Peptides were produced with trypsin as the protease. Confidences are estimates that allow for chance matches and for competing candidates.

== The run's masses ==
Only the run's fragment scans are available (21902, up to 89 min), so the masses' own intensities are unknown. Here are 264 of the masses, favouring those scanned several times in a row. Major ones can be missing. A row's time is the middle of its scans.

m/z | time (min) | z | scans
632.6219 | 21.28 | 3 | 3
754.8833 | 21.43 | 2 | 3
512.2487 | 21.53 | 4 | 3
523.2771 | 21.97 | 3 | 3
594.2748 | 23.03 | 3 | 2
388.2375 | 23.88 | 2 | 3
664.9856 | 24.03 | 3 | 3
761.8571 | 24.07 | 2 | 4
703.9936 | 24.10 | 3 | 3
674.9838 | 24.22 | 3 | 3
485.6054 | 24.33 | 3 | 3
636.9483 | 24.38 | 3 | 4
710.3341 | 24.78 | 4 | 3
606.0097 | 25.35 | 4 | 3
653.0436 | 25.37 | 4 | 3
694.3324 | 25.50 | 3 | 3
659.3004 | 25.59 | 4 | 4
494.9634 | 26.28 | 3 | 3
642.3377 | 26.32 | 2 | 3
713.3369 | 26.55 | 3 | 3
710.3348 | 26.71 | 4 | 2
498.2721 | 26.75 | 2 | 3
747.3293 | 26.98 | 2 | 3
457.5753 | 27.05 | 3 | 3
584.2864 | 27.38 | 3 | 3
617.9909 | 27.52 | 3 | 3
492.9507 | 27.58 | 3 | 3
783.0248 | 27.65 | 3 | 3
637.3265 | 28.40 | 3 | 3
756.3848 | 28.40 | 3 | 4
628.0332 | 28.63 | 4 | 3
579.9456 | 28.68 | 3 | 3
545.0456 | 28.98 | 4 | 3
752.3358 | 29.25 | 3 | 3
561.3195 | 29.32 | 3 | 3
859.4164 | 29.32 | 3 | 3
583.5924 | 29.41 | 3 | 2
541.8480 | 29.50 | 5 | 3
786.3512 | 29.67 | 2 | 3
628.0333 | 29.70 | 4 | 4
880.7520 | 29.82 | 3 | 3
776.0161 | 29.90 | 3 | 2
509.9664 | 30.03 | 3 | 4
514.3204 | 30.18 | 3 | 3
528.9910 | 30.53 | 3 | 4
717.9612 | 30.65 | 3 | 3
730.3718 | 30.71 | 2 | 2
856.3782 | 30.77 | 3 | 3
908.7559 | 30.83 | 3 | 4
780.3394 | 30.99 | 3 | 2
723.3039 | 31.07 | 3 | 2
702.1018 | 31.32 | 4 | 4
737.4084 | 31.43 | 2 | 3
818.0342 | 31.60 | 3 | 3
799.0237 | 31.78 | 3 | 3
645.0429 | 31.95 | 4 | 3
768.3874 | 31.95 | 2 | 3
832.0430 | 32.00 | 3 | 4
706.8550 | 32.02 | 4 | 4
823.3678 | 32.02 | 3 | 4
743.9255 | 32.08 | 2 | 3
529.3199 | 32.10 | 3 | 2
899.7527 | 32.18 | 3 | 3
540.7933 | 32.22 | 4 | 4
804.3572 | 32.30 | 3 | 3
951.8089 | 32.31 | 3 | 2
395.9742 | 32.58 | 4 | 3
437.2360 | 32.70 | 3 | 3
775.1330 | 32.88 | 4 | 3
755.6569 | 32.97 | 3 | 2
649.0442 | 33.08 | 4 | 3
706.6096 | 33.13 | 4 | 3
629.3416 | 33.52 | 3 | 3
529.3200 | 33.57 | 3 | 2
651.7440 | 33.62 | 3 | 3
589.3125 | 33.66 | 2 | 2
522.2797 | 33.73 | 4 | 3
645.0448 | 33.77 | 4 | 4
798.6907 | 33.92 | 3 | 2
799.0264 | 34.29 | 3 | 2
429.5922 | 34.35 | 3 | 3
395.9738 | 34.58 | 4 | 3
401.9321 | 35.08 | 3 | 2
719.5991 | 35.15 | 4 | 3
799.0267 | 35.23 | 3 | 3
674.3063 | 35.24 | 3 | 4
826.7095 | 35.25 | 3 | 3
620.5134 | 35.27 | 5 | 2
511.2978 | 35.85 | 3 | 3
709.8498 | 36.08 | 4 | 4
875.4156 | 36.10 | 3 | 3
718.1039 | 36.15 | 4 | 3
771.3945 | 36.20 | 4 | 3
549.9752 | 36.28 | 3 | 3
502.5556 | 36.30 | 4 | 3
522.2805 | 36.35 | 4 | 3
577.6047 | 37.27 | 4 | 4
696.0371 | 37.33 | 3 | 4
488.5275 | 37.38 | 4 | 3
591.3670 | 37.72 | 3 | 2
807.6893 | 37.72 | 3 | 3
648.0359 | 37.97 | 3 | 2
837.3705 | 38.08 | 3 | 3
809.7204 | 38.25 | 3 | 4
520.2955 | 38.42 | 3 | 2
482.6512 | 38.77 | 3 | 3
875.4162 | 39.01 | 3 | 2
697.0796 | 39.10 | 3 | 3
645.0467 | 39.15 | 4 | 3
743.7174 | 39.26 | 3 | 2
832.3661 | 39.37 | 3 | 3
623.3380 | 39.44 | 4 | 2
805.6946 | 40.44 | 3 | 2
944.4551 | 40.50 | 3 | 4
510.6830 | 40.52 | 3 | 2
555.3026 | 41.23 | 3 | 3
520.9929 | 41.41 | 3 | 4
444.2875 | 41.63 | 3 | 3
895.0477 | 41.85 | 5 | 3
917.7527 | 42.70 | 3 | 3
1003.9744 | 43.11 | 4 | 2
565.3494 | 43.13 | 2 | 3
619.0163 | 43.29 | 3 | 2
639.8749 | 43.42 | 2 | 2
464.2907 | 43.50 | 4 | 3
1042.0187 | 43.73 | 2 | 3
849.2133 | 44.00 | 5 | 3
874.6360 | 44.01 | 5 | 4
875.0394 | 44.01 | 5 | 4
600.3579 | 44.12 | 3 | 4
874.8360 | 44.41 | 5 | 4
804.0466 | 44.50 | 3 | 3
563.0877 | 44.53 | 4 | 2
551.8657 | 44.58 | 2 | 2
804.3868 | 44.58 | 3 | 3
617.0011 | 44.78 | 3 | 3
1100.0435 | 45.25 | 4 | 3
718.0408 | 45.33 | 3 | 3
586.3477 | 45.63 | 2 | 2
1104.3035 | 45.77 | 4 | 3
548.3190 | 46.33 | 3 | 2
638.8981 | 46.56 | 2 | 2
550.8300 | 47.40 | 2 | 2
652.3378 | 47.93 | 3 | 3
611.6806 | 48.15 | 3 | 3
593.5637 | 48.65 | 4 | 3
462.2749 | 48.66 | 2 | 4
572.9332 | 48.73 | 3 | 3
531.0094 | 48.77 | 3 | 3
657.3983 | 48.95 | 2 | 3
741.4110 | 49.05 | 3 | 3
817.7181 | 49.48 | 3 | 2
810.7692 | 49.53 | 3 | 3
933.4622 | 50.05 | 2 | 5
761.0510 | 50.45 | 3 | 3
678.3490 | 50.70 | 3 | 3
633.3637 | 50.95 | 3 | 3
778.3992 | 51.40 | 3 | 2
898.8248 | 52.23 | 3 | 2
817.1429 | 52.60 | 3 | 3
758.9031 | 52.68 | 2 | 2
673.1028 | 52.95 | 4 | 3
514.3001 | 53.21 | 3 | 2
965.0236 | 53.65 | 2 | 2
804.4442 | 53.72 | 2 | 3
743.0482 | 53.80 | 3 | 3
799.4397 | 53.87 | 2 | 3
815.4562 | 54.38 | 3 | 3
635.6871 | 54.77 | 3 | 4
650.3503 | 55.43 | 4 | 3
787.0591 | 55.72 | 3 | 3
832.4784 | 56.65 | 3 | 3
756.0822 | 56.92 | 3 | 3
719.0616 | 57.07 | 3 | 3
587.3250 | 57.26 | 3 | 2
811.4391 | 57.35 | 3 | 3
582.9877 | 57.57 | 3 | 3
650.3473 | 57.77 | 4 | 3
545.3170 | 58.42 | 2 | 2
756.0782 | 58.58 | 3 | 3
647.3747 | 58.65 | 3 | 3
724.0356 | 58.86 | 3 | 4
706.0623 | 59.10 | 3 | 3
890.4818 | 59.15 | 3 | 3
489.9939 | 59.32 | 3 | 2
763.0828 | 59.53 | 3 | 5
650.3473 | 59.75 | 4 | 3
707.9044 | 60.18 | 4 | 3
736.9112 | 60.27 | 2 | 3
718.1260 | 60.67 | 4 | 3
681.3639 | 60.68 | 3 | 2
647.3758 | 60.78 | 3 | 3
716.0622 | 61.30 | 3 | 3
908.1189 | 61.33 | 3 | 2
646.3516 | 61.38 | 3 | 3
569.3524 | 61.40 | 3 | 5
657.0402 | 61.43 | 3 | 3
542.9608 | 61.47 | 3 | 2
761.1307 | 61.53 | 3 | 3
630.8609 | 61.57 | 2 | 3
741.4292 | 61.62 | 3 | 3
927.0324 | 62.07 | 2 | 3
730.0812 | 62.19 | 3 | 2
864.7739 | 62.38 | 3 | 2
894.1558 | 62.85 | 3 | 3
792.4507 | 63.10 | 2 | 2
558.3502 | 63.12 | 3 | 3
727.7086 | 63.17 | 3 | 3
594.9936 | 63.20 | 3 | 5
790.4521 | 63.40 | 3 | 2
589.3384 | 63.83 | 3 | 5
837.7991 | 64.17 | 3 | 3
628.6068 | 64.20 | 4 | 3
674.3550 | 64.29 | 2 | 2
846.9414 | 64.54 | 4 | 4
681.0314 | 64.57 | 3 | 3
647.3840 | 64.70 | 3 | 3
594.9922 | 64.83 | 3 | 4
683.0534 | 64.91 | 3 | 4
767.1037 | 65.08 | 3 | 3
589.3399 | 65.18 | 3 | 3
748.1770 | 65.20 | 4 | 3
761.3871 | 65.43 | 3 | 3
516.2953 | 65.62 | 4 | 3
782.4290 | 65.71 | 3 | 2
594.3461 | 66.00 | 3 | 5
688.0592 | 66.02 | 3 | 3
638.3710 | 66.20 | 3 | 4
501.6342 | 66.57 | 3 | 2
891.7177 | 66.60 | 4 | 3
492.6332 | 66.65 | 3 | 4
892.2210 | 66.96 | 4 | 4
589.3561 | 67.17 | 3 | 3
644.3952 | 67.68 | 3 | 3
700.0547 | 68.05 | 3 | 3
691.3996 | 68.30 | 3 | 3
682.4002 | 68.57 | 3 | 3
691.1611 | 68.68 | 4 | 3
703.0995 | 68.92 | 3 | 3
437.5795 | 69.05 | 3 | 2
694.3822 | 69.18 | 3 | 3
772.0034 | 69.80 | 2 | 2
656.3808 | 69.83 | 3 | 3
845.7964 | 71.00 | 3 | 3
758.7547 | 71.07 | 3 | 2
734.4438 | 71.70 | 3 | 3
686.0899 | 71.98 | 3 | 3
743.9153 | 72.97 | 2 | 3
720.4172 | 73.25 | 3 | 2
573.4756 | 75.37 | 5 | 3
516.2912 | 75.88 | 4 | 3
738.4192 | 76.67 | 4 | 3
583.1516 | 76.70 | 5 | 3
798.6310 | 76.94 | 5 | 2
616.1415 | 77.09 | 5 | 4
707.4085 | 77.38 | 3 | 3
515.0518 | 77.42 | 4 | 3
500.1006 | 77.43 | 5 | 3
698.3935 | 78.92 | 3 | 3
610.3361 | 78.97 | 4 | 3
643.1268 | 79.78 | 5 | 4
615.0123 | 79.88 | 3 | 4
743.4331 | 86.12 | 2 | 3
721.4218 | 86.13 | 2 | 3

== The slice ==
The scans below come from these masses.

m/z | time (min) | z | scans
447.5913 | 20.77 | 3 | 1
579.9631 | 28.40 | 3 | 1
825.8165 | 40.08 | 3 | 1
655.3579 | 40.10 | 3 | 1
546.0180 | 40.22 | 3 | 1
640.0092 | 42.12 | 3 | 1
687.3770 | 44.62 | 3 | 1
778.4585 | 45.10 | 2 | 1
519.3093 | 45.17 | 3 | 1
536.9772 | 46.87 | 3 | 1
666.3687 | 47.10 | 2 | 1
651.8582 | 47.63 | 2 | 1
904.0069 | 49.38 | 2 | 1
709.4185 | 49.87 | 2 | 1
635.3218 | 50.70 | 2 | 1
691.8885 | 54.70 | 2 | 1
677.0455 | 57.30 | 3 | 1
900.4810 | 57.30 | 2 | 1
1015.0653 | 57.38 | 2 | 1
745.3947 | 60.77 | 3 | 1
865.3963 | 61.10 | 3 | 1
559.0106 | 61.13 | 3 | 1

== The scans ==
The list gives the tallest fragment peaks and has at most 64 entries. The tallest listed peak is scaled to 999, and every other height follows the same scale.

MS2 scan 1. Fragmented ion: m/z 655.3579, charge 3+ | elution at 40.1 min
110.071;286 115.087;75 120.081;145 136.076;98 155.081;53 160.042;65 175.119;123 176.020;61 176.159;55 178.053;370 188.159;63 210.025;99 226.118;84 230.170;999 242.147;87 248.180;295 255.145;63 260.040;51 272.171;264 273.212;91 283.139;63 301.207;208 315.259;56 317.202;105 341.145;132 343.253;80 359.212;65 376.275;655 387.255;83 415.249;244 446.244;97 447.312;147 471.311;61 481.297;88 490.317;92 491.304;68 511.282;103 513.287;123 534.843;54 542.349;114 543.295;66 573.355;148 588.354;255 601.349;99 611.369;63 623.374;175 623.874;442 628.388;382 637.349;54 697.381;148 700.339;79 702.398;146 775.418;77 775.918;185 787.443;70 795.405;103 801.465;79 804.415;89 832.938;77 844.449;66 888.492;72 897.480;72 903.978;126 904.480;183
Call: [TMT6plex]-SIGNTVSPQDVM[Oxidation]NK[TMT6plex] 90%
Fragment assignments: 230.170 -> tag ion | 376.275 -> y1 | 573.355 -> a4 | 702.398 -> b5 | 317.202 -> b1 | 601.349 -> b4 | 490.317 -> y2 | 801.465 -> b6 | 888.492 -> b7 | 637.349 -> y3

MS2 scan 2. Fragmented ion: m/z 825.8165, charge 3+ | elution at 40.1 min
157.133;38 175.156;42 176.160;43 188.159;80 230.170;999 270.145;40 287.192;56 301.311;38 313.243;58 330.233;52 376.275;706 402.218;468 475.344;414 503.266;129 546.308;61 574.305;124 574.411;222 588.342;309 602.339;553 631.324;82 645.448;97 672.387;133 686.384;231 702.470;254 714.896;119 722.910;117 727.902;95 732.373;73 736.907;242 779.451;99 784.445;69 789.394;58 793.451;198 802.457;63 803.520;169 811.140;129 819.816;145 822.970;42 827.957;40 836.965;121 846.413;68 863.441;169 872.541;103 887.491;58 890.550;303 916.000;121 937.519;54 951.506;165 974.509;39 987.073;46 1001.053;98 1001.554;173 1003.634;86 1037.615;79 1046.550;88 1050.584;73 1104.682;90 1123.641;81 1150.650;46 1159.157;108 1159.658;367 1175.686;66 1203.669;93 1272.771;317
Call: [TMT6plex]-GDTAGTGGK[TMT6plex]PATLSTGAVVK[TMT6plex] 99%
Fragment assignments: 230.170 -> tag ion | 376.275 -> y1 | 602.339 -> b9++ | 402.218 -> b2 | 475.344 -> y2 | 1272.771 -> y11 | 890.550 -> y7 | 702.470 -> y5 | 736.907 -> b12++ | 686.384 -> b11++ | 574.411 -> y3 | 793.451 -> b13++ | 1001.554 -> b18++ isotope | 803.520 -> y6 | 819.816 -> parent-H2O+++ | 503.266 -> b3 | 574.305 -> b4 | 836.965 -> b14++ | 916.000 -> b16++ | 872.541 -> y14++ | 1001.053 -> b18++ | 645.448 -> y4 | 727.902 -> b12-H2O++ | 1203.669 -> b9 | 1104.682 -> y9 | 1003.634 -> y8 | 631.324 -> b5 | 1037.615 -> y18++ | 732.373 -> b6 | 1050.584 -> b19++ | 784.445 -> b13-H2O++ | 846.413 -> b8 | 546.308 -> a4 | 789.394 -> b7 | 887.491 -> b15++ | 287.192 -> b1 | 270.145 -> PAT internal | 827.957 -> b14-H2O++

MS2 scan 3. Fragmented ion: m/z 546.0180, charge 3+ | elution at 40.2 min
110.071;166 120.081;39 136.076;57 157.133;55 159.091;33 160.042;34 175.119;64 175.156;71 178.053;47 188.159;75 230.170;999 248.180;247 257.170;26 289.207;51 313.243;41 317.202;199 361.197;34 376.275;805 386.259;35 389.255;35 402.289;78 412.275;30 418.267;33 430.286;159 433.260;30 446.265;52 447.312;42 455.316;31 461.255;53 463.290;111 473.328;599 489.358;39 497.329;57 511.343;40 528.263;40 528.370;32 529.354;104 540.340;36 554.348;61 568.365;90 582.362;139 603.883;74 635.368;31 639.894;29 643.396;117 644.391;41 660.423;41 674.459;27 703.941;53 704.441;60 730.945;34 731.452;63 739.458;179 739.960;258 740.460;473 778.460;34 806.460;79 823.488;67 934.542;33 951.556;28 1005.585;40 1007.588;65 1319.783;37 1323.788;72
Call: [TMT6plex]-SIVNYK[TMT6plex]PK[TMT6plex] 99%
Fragment assignments: 230.170 -> tag ion | 376.275 -> y1 | 473.328 -> y2 | 317.202 -> b1 | 430.286 -> b2 | 582.362 -> b6++ | 643.396 -> b4 | 529.354 -> b3 | 806.460 -> b5 | 402.289 -> a2 | 603.883 -> y6++ | 554.348 -> y5++ | 136.076 -> imm Y | 497.329 -> y4++ | 289.207 -> a1 | 660.423 -> y7++ | 511.343 -> b3-H2O | 540.340 -> parent-NH3+++ | 778.460 -> a5 | 635.368 -> NYK[TMT6plex] internal | 455.316 -> y2-H2O | 412.275 -> b2-H2O

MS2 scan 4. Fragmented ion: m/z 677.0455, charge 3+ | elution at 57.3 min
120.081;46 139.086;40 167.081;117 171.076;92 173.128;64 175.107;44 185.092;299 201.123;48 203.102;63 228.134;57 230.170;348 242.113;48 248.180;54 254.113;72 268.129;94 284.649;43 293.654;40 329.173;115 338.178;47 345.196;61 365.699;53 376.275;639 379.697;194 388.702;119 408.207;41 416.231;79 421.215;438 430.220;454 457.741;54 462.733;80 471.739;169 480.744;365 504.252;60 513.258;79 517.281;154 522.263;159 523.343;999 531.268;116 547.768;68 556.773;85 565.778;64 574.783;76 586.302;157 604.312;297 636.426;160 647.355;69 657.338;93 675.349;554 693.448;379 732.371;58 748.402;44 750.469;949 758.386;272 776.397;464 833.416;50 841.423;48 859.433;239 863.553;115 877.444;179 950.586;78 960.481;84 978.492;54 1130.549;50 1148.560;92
Call: [TMT6plex]-DATSATTTTSLGGLFK[TMT6plex] 99%
Fragment assignments: 523.343 -> y2 | 750.469 -> y5 | 376.275 -> y1 | 675.349 -> b5 | 776.397 -> b6 | 693.448 -> y4 | 230.170 -> tag ion | 185.092 -> TT-H2O internal | 604.312 -> b4 | 758.386 -> b6-H2O | 859.433 -> b7-H2O | 877.444 -> b7 | 636.426 -> y3 | 586.302 -> b4-H2O | 517.281 -> b3 | 863.553 -> y6 | 657.338 -> b5-H2O | 1148.560 -> b10-H2O | 960.481 -> b8-H2O | 416.231 -> b2 | 950.586 -> y7 | 647.355 -> a5 | 173.128 -> SL-CO internal | 203.102 -> TT internal | 345.196 -> b1 | 228.134 -> LGG internal | 978.492 -> b8 | 201.123 -> SL internal | 120.081 -> imm F | 748.402 -> a6 | 175.107 -> TT-CO internal

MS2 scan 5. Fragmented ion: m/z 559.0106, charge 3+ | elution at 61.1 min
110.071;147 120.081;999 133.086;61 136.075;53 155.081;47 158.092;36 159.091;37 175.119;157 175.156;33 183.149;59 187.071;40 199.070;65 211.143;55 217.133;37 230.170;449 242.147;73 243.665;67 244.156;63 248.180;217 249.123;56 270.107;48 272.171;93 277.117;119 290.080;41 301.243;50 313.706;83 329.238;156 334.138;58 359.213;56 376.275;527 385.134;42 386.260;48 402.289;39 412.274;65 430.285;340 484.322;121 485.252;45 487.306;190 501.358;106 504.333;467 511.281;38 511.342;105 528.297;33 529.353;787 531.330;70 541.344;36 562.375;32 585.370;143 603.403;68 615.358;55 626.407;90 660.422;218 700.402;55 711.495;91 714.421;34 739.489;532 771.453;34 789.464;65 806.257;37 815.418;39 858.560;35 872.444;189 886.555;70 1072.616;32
Call: [TMT6plex]-VTVPLFEGVQK[TMT6plex] 99%
Fragment assignments: 120.081 -> imm F | 529.353 -> b3 | 739.489 -> b5 | 376.275 -> y1 | 504.333 -> y2 | 230.170 -> tag ion | 430.285 -> b2 | 660.422 -> y4 | 487.306 -> y2-NH3 | 329.238 -> b1 | 277.117 -> FE internal | 501.358 -> a3 | 511.342 -> b3-H2O | 711.495 -> a5 | 626.407 -> b4 | 886.555 -> b6 | 603.403 -> y3 | 789.464 -> y5 | 412.274 -> b2-H2O | 244.156 -> y2-NH3++ | 183.149 -> PL-CO internal | 334.138 -> FEG internal | 249.123 -> FE-CO internal | 211.143 -> PL internal | 301.243 -> a1 | 187.071 -> EG internal | 402.289 -> a2 | 858.560 -> a6 | 771.453 -> y5-H2O | 1072.616 -> b8

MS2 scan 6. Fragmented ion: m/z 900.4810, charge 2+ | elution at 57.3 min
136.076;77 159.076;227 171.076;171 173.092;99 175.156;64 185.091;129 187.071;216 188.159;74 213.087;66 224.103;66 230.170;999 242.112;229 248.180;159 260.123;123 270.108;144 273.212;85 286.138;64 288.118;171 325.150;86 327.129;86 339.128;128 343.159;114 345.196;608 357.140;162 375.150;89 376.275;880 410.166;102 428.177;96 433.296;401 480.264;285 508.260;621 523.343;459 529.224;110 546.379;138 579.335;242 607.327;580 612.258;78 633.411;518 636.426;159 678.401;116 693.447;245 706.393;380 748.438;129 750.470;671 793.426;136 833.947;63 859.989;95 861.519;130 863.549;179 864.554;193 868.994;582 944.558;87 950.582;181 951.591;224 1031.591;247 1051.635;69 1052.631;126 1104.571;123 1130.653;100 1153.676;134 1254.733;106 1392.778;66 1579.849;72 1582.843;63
Against scan 4, this peptide measures about 229.17 Da lighter. The peaks in common include scan 4's y1, y2, y3, y4, y5, y6 and y7. Shifted by that mass: that scan's b3 to 288.118, b4 to 375.150.
Call: DATSATTTTSLGGLFK[TMT6plex] 99%
Fragment assignments: 230.170 -> tag ion | 376.275 -> y1 | 750.470 -> y5 | 523.343 -> y2 | 693.447 -> y4 | 159.076 -> a2 | 187.071 -> b2 | 864.554 -> y6 isotope | 950.582 -> y7 | 863.549 -> y6 | 288.118 -> b3 | 357.140 -> b4-H2O | 636.426 -> y3 | 270.108 -> b3-H2O | 260.123 -> a3 | 529.224 -> b6-H2O | 428.177 -> b5-H2O | 375.150 -> b4 | 1051.635 -> y8

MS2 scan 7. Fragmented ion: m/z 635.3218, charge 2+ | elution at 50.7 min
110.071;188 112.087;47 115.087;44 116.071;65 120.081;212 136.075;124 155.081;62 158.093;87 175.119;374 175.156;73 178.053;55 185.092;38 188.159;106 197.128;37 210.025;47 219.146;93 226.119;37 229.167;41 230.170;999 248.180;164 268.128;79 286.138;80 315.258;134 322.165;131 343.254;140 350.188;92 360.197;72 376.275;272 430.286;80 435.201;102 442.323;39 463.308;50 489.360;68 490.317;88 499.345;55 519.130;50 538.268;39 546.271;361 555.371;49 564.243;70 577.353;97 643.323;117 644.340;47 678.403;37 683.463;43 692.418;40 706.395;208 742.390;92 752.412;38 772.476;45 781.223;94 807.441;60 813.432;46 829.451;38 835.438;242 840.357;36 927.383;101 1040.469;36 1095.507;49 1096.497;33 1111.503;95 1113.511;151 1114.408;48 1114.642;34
Call: [TMT6plex]-LSFEEMER 99%
Fragment assignments: 230.170 -> tag ion | 175.119 -> y1 | 835.438 -> b5 | 120.081 -> imm F | 706.395 -> b4 | 343.254 -> b1 | 315.258 -> a1 | 435.201 -> y3 | 927.383 -> y7 | 577.353 -> b3 | 158.093 -> y1-NH3 | 430.286 -> b2 | 564.243 -> y4 | 807.441 -> a5 | 112.087 -> imm R-NH3 | 678.403 -> a4 | 840.357 -> y6

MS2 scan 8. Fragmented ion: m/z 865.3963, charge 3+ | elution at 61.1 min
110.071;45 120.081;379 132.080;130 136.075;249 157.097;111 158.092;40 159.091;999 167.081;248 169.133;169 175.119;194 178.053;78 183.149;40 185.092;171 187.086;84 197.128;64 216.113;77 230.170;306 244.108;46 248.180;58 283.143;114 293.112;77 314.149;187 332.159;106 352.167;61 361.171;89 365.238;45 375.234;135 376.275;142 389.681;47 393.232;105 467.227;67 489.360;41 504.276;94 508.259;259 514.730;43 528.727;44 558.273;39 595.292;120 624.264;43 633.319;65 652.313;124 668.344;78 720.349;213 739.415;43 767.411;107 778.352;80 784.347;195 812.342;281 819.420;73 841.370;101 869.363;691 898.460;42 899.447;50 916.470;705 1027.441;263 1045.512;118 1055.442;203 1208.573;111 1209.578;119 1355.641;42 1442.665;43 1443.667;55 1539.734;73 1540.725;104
Call: [TMT6plex]-YDSGC[Carbamidomethyl]GWPSFYEPVSEESIR 99%
Fragment assignments: 159.091 -> imm W | 916.470 -> y8 | 869.363 -> b6 | 120.081 -> imm F | 230.170 -> tag ion | 812.342 -> b5 | 1027.441 -> a7 | 508.259 -> b2 | 136.075 -> imm Y | 167.081 -> PS-H2O internal | 720.349 -> y6 | 1055.442 -> b7 | 784.347 -> a5 | 175.119 -> y1 | 314.149 -> PSF-H2O internal | 185.092 -> PS internal | 169.133 -> PV-CO internal | 375.234 -> y3 | 652.313 -> b4 | 595.292 -> b3 | 1209.578 -> y10 isotope | 1045.512 -> y9 | 157.097 -> PS-CO internal | 1208.573 -> y10 | 332.159 -> PSF internal | 393.232 -> b1 | 1540.725 -> y13 isotope | 841.370 -> a6 | 504.276 -> y4 | 293.112 -> YE internal | 216.113 -> GW-CO internal | 1539.734 -> y13 | 819.420 -> y7 | 633.319 -> y5 | 197.128 -> PV internal | 352.167 -> y6-NH3++ | 1443.667 -> y12 isotope | 899.447 -> y8-NH3 | 244.108 -> GW internal | 365.238 -> a1 | 1442.665 -> y12 | 624.264 -> PSFYE internal | 1355.641 -> y11 | 898.460 -> y8-H2O | 158.092 -> y1-NH3

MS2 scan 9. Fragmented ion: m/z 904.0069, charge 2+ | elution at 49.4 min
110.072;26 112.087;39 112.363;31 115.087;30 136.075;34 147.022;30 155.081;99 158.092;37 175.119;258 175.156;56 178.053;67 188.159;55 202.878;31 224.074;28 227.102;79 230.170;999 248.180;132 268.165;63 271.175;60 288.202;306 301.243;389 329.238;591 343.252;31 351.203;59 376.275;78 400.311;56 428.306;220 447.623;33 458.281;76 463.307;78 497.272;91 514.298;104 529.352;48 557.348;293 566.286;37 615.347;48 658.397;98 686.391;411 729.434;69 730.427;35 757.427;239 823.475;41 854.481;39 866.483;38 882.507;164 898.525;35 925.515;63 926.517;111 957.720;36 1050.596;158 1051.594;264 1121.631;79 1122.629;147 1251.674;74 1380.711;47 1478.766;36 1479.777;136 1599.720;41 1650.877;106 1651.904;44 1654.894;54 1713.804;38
Call: [TMT6plex]-VVEEAPAPGITPELR 90%
Fragment assignments: 230.170 -> tag ion | 329.238 -> b1 | 686.391 -> b4 | 301.243 -> a1 | 288.202 -> y2 | 557.348 -> b3 | 175.119 -> y1 | 757.427 -> b5 | 428.306 -> b2 | 882.507 -> y8 | 1050.596 -> y10 | 514.298 -> y4 | 155.081 -> PG internal | 658.397 -> a4 | 497.272 -> y4-NH3 | 227.102 -> PE internal | 1121.631 -> y11 | 729.434 -> a5 | 925.515 -> b7 | 268.165 -> PGI internal | 271.175 -> y2-NH3 | 400.311 -> a2 | 529.352 -> a3 | 615.347 -> y5 | 854.481 -> b6 | 112.087 -> imm R-NH3 | 158.092 -> y1-NH3

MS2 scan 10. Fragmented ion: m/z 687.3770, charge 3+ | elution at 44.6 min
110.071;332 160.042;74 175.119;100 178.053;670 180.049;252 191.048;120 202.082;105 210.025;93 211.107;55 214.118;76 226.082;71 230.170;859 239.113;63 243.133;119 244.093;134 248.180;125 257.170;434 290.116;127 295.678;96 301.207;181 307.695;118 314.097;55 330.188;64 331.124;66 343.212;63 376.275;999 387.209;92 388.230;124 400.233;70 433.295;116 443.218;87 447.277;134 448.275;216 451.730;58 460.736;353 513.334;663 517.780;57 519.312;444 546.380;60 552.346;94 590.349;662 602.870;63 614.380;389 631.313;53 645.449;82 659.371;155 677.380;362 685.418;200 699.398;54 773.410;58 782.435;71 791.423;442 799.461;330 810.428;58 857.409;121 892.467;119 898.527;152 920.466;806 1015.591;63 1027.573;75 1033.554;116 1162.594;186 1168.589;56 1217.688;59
Call: [TMT6plex]-AFAASNELEVNATHK[TMT6plex] 99%
Fragment assignments: 376.275 -> y1 | 230.170 -> tag ion | 920.466 -> b7 | 513.334 -> y2 | 590.349 -> b4 | 519.312 -> b3 | 791.423 -> b6 | 257.170 -> y2++ | 614.380 -> y3 | 677.380 -> b5 | 110.071 -> imm H | 799.461 -> y5 | 448.275 -> b2 | 685.418 -> y4 | 1162.594 -> b9 | 301.207 -> b1 | 659.371 -> b5-H2O | 898.527 -> y6 | 244.093 -> NE internal | 243.133 -> EL internal | 892.467 -> a7 | 307.695 -> y3++ | 1033.554 -> b8 | 202.082 -> SN internal | 214.118 -> VN internal | 1027.573 -> y7 | 226.082 -> NE-H2O internal | 782.435 -> y5-NH3 | 400.233 -> y5++ | 331.124 -> SNE internal | 239.113 -> TH internal | 343.212 -> y4++ | 773.410 -> b6-H2O

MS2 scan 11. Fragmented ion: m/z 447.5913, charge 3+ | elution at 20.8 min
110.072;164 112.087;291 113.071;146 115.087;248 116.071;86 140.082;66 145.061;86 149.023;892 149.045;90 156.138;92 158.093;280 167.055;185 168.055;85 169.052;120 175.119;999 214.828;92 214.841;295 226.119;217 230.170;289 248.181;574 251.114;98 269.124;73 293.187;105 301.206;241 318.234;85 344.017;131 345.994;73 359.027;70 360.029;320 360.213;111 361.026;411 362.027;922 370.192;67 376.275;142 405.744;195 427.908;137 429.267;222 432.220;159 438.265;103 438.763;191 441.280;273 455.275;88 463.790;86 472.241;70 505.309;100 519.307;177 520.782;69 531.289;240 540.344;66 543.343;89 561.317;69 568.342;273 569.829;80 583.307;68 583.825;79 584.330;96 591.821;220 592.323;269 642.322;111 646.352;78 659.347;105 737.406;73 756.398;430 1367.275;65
Call: [TMT6plex]-AQRPQVQER 99%
Fragment assignments: 175.119 -> y1 | 756.398 -> y6 | 112.087 -> imm R-NH3 | 230.170 -> tag ion | 158.093 -> y1-NH3 | 568.342 -> b3-NH3 | 301.206 -> b1 | 531.289 -> y4 | 429.267 -> b2 | 405.744 -> b5++ | 519.307 -> b7++ | 432.220 -> y3 | 642.322 -> y5-NH3 | 293.187 -> b3++ | 659.347 -> y5 | 584.330 -> b8++ isotope | 455.275 -> b6++ | 583.825 -> b8++ | 520.782 -> y8++ | 370.192 -> y6-NH3++

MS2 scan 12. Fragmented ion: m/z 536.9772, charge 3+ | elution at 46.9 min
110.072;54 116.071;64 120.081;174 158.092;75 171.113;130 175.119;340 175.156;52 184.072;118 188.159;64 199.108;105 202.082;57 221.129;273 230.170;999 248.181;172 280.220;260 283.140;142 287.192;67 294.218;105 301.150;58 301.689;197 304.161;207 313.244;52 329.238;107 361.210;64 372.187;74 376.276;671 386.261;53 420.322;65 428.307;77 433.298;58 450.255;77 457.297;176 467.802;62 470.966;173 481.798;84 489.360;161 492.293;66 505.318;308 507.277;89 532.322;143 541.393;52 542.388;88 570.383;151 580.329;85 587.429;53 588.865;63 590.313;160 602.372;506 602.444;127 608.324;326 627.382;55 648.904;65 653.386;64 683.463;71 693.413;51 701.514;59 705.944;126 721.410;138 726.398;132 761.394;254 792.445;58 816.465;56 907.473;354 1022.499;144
Call: [TMT6plex]-K[TMT6plex]PMFTLEER 90%
Fragment assignments: 230.170 -> tag ion | 175.119 -> y1 | 304.161 -> y2 | 120.081 -> imm F | 1022.499 -> y8 | 532.322 -> b5++ | 294.218 -> b1++ | 481.798 -> b4++ | 158.092 -> y1-NH3 | 653.386 -> b7++ | 588.865 -> b6++ | 587.429 -> b1
Likely co-fragmented peptide: [TMT6plex]-GYGTLADVPEK[TMT6plex], 3+, precursor 536.64. Ions: 376.276 -> y1 | 450.255 -> b2 | 505.318 -> y2 | 507.277 -> b3 | 602.372 -> y3 | 608.324 -> b4 | 721.410 -> b5 | 792.445 -> b6 | 816.465 -> y5 | 907.473 -> b7

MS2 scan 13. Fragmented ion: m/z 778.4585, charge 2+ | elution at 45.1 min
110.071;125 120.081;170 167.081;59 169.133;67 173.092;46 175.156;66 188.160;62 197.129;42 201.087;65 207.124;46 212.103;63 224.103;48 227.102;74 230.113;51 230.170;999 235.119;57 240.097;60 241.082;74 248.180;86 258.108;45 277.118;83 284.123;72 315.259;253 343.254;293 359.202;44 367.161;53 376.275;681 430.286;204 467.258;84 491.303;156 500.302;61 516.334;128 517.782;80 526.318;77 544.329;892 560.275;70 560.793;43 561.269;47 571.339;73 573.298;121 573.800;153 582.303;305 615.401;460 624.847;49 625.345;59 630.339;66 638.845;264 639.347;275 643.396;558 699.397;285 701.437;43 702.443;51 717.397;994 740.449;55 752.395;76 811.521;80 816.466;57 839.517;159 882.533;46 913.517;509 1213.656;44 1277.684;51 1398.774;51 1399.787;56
Call: [TMT6plex]-ISNVPVPEDK[TMT6plex] 99%
Fragment assignments: 230.170 -> tag ion | 717.397 -> y4 | 544.329 -> b3 | 376.275 -> y1 | 643.396 -> b4 | 913.517 -> y6 | 615.401 -> a4 | 343.254 -> b1 | 315.259 -> a1 | 430.286 -> b2 | 839.517 -> b6 | 491.303 -> y2 | 516.334 -> a3 | 811.521 -> a6 | 526.318 -> b3-H2O | 227.102 -> PE internal | 169.133 -> VP-CO internal | 816.466 -> y5 | 740.449 -> b5 | 1213.656 -> y9 | 197.129 -> VP internal

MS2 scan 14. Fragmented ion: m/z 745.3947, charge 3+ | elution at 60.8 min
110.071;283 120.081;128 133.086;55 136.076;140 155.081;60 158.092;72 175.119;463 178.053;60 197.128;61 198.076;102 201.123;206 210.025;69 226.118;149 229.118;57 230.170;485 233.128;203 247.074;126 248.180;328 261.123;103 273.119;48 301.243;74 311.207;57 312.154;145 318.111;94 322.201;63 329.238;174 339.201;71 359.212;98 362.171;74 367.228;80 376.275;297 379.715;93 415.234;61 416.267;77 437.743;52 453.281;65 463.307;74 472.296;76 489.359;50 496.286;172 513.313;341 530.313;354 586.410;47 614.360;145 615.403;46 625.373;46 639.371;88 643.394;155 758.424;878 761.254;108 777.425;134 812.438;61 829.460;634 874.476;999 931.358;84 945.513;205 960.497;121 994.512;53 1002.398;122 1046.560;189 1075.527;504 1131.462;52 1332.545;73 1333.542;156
Call: [TMT6plex]-VSNLDAMDITAPYTPGALR 99%
Fragment assignments: 874.476 -> y8 | 758.424 -> b5 | 829.460 -> b6 | 1075.527 -> b8 | 230.170 -> tag ion | 175.119 -> y1 | 530.313 -> b3 | 513.313 -> y5 | 201.123 -> LD-CO internal | 945.513 -> y9 | 233.128 -> PY-CO internal | 1046.560 -> y10 | 329.238 -> b1 | 496.286 -> y5-NH3 | 643.394 -> b4 | 226.118 -> PGA internal | 614.360 -> y6 | 136.076 -> imm Y | 777.425 -> y7 | 247.074 -> MD internal | 960.497 -> b7 | 261.123 -> PY internal | 318.111 -> DAM internal | 416.267 -> b2 | 362.171 -> PYT internal | 301.243 -> a1 | 158.092 -> y1-NH3 | 339.201 -> PGAL internal | 812.438 -> b6-NH3 | 155.081 -> PG internal | 229.118 -> LD internal | 437.743 -> y8++ | 615.403 -> a4

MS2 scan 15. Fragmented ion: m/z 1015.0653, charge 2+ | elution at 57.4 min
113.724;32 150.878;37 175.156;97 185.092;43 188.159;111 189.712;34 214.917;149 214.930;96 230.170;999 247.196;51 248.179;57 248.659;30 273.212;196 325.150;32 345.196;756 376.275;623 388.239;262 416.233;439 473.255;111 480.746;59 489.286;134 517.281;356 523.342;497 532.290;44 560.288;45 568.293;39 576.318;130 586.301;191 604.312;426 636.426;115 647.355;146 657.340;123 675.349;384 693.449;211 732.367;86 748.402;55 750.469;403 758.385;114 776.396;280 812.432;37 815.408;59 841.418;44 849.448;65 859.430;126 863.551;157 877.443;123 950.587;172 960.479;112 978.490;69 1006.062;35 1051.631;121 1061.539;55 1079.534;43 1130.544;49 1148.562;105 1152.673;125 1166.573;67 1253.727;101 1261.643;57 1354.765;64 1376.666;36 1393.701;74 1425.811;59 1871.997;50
The same neutral mass as scan 4, in a different charge state and at about the same time. Shared peaks include scan 4's b8, y1, y2, y3, y4, y5, y6 and y7.
Call: [TMT6plex]-DATSATTTTSLGGLFK[TMT6plex] 99%
Fragment assignments: 230.170 -> tag ion | 345.196 -> b1 | 376.275 -> y1 | 523.342 -> y2 | 416.233 -> b2 | 604.312 -> b4 | 750.469 -> y5 | 675.349 -> b5 | 517.281 -> b3 | 776.396 -> b6 | 388.239 -> a2 | 693.449 -> y4 | 586.301 -> b4-H2O | 950.587 -> y7 | 863.551 -> y6 | 647.355 -> a5 | 489.286 -> a3 | 576.318 -> a4 | 859.430 -> b7-H2O | 1152.673 -> y9 | 877.443 -> b7 | 657.340 -> b5-H2O | 1051.631 -> y8 | 636.426 -> y3 | 758.385 -> b6-H2O | 960.479 -> b8-H2O | 1148.562 -> b10-H2O | 1253.727 -> y10 | 1393.701 -> b13 | 978.490 -> b8 | 1166.573 -> b10 | 849.448 -> a7 | 1354.765 -> y11 | 1425.811 -> y12 | 1261.643 -> b11-H2O | 748.402 -> a6 | 1079.534 -> b9 | 1006.062 -> parent-H2O++

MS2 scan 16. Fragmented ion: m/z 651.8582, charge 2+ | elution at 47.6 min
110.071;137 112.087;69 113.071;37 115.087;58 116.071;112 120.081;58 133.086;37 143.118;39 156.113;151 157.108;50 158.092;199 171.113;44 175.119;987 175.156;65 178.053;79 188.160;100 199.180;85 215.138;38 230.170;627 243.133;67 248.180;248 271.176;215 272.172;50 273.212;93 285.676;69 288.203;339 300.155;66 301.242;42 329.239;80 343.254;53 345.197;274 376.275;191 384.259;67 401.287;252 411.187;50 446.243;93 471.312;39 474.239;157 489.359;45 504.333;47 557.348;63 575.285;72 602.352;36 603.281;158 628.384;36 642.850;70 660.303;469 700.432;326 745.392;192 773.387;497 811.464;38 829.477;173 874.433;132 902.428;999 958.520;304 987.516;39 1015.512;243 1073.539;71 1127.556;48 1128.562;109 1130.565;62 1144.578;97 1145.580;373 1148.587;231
Call: [TMT6plex]-DEEGLEIIR 99%
Fragment assignments: 902.428 -> b6 | 175.119 -> y1 | 230.170 -> tag ion | 773.387 -> b5 | 660.303 -> b4 | 288.203 -> y2 | 700.432 -> y6 | 958.520 -> y8 | 345.197 -> b1 | 401.287 -> y3 | 1015.512 -> b7 | 271.176 -> y2-NH3 | 158.092 -> y1-NH3 | 745.392 -> a5 | 829.477 -> y7 | 603.281 -> b3 | 474.239 -> b2 | 874.433 -> a6 | 446.243 -> a2 | 575.285 -> a3 | 642.850 -> parent-H2O++ | 112.087 -> imm R-NH3 | 243.133 -> LE internal | 384.259 -> y3-NH3 | 300.155 -> EGL internal | 157.108 -> y1-H2O | 171.113 -> GL internal | 987.516 -> a7 | 143.118 -> GL-CO internal | 811.464 -> y7-H2O | 215.138 -> LE-CO internal

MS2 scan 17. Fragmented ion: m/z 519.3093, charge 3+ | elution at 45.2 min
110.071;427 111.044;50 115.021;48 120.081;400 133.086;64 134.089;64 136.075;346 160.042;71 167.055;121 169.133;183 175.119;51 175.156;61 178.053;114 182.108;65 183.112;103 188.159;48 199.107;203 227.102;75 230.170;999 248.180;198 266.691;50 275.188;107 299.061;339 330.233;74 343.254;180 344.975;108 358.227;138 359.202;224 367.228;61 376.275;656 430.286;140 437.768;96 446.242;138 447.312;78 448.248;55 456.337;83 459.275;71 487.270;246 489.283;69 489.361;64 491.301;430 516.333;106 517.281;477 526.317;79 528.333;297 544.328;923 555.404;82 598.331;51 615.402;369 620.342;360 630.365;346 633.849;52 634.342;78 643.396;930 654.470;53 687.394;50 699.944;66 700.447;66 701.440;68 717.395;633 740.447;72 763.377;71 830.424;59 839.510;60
The same neutral mass as scan 13, at another charge and at about the same time. Shared peaks include that scan's b2, b3, b4, b5, b6, y1, y2 and y4.
Call: [TMT6plex]-ISNVPVPEDK[TMT6plex] 99%
Fragment assignments: 230.170 -> tag ion | 643.396 -> b4 | 544.328 -> b3 | 376.275 -> y1 | 717.395 -> y4 | 491.301 -> y2 | 615.402 -> a4 | 620.342 -> y3 | 359.202 -> y4++ | 343.254 -> b1 | 430.286 -> b2 | 516.333 -> a3 | 526.317 -> b3-H2O | 740.447 -> b5 | 839.510 -> b6 | 598.331 -> y9-H2O++

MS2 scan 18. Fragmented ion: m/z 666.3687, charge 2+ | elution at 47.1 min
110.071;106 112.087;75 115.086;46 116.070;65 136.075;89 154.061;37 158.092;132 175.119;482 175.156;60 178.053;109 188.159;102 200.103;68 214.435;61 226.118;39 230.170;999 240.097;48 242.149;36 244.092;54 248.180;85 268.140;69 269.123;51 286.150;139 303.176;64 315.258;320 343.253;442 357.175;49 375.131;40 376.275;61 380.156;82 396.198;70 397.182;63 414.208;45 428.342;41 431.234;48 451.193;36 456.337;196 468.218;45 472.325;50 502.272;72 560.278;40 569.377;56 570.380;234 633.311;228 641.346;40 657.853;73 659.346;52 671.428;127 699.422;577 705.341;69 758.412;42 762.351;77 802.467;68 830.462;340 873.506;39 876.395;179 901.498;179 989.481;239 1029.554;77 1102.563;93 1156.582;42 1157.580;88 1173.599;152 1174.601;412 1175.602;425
Call: [TMT6plex]-LLNEMAQQR 99%
Fragment assignments: 230.170 -> tag ion | 699.422 -> b4 | 175.119 -> y1 | 343.253 -> b1 | 830.462 -> b5 | 315.258 -> a1 | 989.481 -> y8 | 570.380 -> b3 | 633.311 -> y5 | 456.337 -> b2 | 901.498 -> b6 | 876.395 -> y7 | 286.150 -> y2-NH3 | 158.092 -> y1-NH3 | 671.428 -> a4 | 1029.554 -> b7 | 762.351 -> y6 | 112.087 -> imm R-NH3 | 657.853 -> parent-NH3++ | 502.272 -> y4 | 802.467 -> a5 | 200.103 -> AQ internal | 303.176 -> y2 | 244.092 -> NE internal | 357.175 -> LNE internal | 431.234 -> y3 | 414.208 -> y3-NH3 | 428.342 -> a2 | 375.131 -> NEM internal | 873.506 -> a6

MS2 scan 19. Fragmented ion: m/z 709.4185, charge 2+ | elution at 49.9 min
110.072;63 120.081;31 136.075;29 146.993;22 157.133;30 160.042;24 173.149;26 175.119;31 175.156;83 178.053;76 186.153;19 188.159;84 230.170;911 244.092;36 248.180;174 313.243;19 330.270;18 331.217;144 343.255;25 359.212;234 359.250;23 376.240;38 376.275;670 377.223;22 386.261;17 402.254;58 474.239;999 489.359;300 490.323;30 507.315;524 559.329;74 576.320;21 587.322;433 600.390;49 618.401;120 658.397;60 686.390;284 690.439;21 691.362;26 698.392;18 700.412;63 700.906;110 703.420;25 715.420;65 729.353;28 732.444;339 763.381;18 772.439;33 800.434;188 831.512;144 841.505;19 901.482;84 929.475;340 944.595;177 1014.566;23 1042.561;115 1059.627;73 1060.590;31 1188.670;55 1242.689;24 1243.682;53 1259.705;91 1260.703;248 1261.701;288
Call: [TMT6plex]-EDLVNEIK[TMT6plex] 99%
Fragment assignments: 474.239 -> b2 | 230.170 -> tag ion | 376.275 -> y1 | 587.322 -> b3 | 929.475 -> b6 | 732.444 -> y4 | 489.359 -> y2 | 686.390 -> b4 | 359.212 -> b1 | 800.434 -> b5 | 944.595 -> y6 | 331.217 -> a1 | 831.512 -> y5 | 618.401 -> y3 | 1042.561 -> b7 | 700.906 -> parent-NH3++ | 901.482 -> a6 | 559.329 -> a3 | 1059.627 -> y7 | 715.420 -> y4-NH3 | 700.412 -> parent-H2O++ | 658.397 -> a4 | 600.390 -> y3-H2O | 244.092 -> NE internal | 772.439 -> a5 | 1014.566 -> a7 | 359.250 -> y1-NH3

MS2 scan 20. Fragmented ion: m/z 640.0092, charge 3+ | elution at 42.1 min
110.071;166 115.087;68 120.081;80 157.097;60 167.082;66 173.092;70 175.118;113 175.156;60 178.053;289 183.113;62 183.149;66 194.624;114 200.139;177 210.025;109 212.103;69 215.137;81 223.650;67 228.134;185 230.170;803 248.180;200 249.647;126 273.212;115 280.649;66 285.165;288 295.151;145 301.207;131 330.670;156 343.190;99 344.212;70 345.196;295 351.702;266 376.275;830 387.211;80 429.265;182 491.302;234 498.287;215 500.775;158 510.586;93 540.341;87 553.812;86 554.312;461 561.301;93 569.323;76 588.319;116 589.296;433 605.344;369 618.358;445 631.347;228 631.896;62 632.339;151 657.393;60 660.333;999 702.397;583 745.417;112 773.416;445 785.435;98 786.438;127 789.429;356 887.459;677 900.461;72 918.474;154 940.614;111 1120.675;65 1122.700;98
Call: [TMT6plex]-AQC[Carbamidomethyl]AINIESPNDK[TMT6plex] 99%
Fragment assignments: 660.333 -> b4 | 376.275 -> y1 | 230.170 -> tag ion | 887.459 -> b6 | 702.397 -> y4 | 773.416 -> b5 | 589.296 -> b3 | 605.344 -> y3 | 789.429 -> y5 | 351.702 -> y4++ | 491.302 -> y2 | 228.134 -> IN internal | 429.265 -> b2 | 200.139 -> IN-CO internal | 918.474 -> y6 | 632.339 -> a4 | 301.207 -> b1 | 588.319 -> y3-NH3 | 273.212 -> a1 | 745.417 -> a5 | 343.190 -> y4-NH3++ | 561.301 -> a3 | 900.461 -> y6-H2O | 212.103 -> PN internal

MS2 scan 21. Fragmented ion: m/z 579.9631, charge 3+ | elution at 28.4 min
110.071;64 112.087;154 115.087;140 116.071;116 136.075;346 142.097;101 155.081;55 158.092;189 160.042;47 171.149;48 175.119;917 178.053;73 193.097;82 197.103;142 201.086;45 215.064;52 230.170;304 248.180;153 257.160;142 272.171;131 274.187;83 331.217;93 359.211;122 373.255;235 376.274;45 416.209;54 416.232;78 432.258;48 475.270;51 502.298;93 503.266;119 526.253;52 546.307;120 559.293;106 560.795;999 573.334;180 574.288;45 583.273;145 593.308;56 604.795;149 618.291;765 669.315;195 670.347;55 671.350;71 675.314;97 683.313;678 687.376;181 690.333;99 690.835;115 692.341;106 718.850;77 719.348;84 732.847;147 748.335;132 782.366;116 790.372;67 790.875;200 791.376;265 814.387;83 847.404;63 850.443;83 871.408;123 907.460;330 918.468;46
Call: [TMT6plex]-EGSDGRGYNAEVVR 99%
Fragment assignments: 560.795 -> y10++ | 175.119 -> y1 | 618.291 -> b4 | 683.313 -> b11++ | 136.075 -> imm Y | 907.460 -> y8 | 230.170 -> tag ion | 373.255 -> y3 | 158.092 -> y1-NH3 | 687.376 -> y6 | 573.334 -> y5 | 112.087 -> imm R-NH3 | 732.847 -> b12++ | 583.273 -> b9++ | 257.160 -> y2-NH3 | 871.408 -> b7-NH3 | 359.211 -> b1 | 503.266 -> b3 | 690.835 -> y13++ isotope | 690.333 -> y13++ | 675.314 -> b5 | 331.217 -> a1 | 502.298 -> y4 | 274.187 -> y2 | 814.387 -> b6-NH3 | 850.443 -> y7 | 416.232 -> b2 | 670.347 -> y6-NH3 | 416.209 -> b6++ | 526.253 -> b8++ | 475.270 -> a3 | 201.086 -> AE internal | 574.288 -> parent-NH3+++

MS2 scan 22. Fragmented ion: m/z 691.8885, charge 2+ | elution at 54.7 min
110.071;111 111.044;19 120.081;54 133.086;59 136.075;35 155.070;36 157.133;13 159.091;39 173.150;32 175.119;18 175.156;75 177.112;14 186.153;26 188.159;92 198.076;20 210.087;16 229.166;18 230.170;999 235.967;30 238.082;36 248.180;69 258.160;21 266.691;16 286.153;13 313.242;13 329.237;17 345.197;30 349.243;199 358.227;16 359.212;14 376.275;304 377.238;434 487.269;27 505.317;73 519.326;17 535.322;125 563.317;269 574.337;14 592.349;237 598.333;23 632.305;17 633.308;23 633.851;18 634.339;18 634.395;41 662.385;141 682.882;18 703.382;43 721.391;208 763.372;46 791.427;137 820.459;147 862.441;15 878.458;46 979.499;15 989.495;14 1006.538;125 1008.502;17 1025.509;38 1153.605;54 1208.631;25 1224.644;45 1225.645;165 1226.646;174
Call: [TMT6plex]-FWVESEK[TMT6plex] 99%
Fragment assignments: 230.170 -> tag ion | 377.238 -> b1 | 376.275 -> y1 | 563.317 -> b2 | 592.349 -> y3 | 721.391 -> y4 | 349.243 -> a1 | 820.459 -> y5 | 662.385 -> b3 | 791.427 -> b4 | 1006.538 -> y6 | 535.322 -> a2 | 505.317 -> y2 | 120.081 -> imm F | 878.458 -> b5 | 703.382 -> y4-H2O | 634.395 -> a3 | 159.091 -> imm W | 258.160 -> WV-CO internal | 682.882 -> parent-H2O++ | 574.337 -> y3-H2O | 989.495 -> b6-H2O | 286.153 -> WV internal

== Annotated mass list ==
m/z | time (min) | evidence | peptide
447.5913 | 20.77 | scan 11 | [TMT6plex]-AQRPQVQER
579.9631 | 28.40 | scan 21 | [TMT6plex]-EGSDGRGYNAEVVR
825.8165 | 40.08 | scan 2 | [TMT6plex]-GDTAGTGGK[TMT6plex]PATLSTGAVVK[TMT6plex]
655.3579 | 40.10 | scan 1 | [TMT6plex]-SIGNTVSPQDVM[Oxidation]NK[TMT6plex]
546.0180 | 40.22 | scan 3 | [TMT6plex]-SIVNYK[TMT6plex]PK[TMT6plex]
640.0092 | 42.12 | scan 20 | [TMT6plex]-AQC[Carbamidomethyl]AINIESPNDK[TMT6plex]
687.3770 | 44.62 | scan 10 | [TMT6plex]-AFAASNELEVNATHK[TMT6plex]
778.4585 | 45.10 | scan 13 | [TMT6plex]-ISNVPVPEDK[TMT6plex]
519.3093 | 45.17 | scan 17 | [TMT6plex]-ISNVPVPEDK[TMT6plex]
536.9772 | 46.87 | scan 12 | [TMT6plex]-K[TMT6plex]PMFTLEER
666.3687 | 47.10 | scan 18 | [TMT6plex]-LLNEMAQQR
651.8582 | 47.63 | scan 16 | [TMT6plex]-DEEGLEIIR
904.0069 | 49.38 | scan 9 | [TMT6plex]-VVEEAPAPGITPELR
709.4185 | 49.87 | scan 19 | [TMT6plex]-EDLVNEIK[TMT6plex]
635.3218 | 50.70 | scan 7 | [TMT6plex]-LSFEEMER
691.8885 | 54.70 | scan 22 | [TMT6plex]-FWVESEK[TMT6plex]
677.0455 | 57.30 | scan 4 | [TMT6plex]-DATSATTTTSLGGLFK[TMT6plex]
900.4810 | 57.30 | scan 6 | DATSATTTTSLGGLFK[TMT6plex]
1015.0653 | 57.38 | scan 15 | [TMT6plex]-DATSATTTTSLGGLFK[TMT6plex]
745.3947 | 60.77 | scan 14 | [TMT6plex]-VSNLDAMDITAPYTPGALR
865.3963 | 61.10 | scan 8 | [TMT6plex]-YDSGC[Carbamidomethyl]GWPSFYEPVSEESIR
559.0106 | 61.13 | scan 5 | [TMT6plex]-VTVPLFEGVQK[TMT6plex]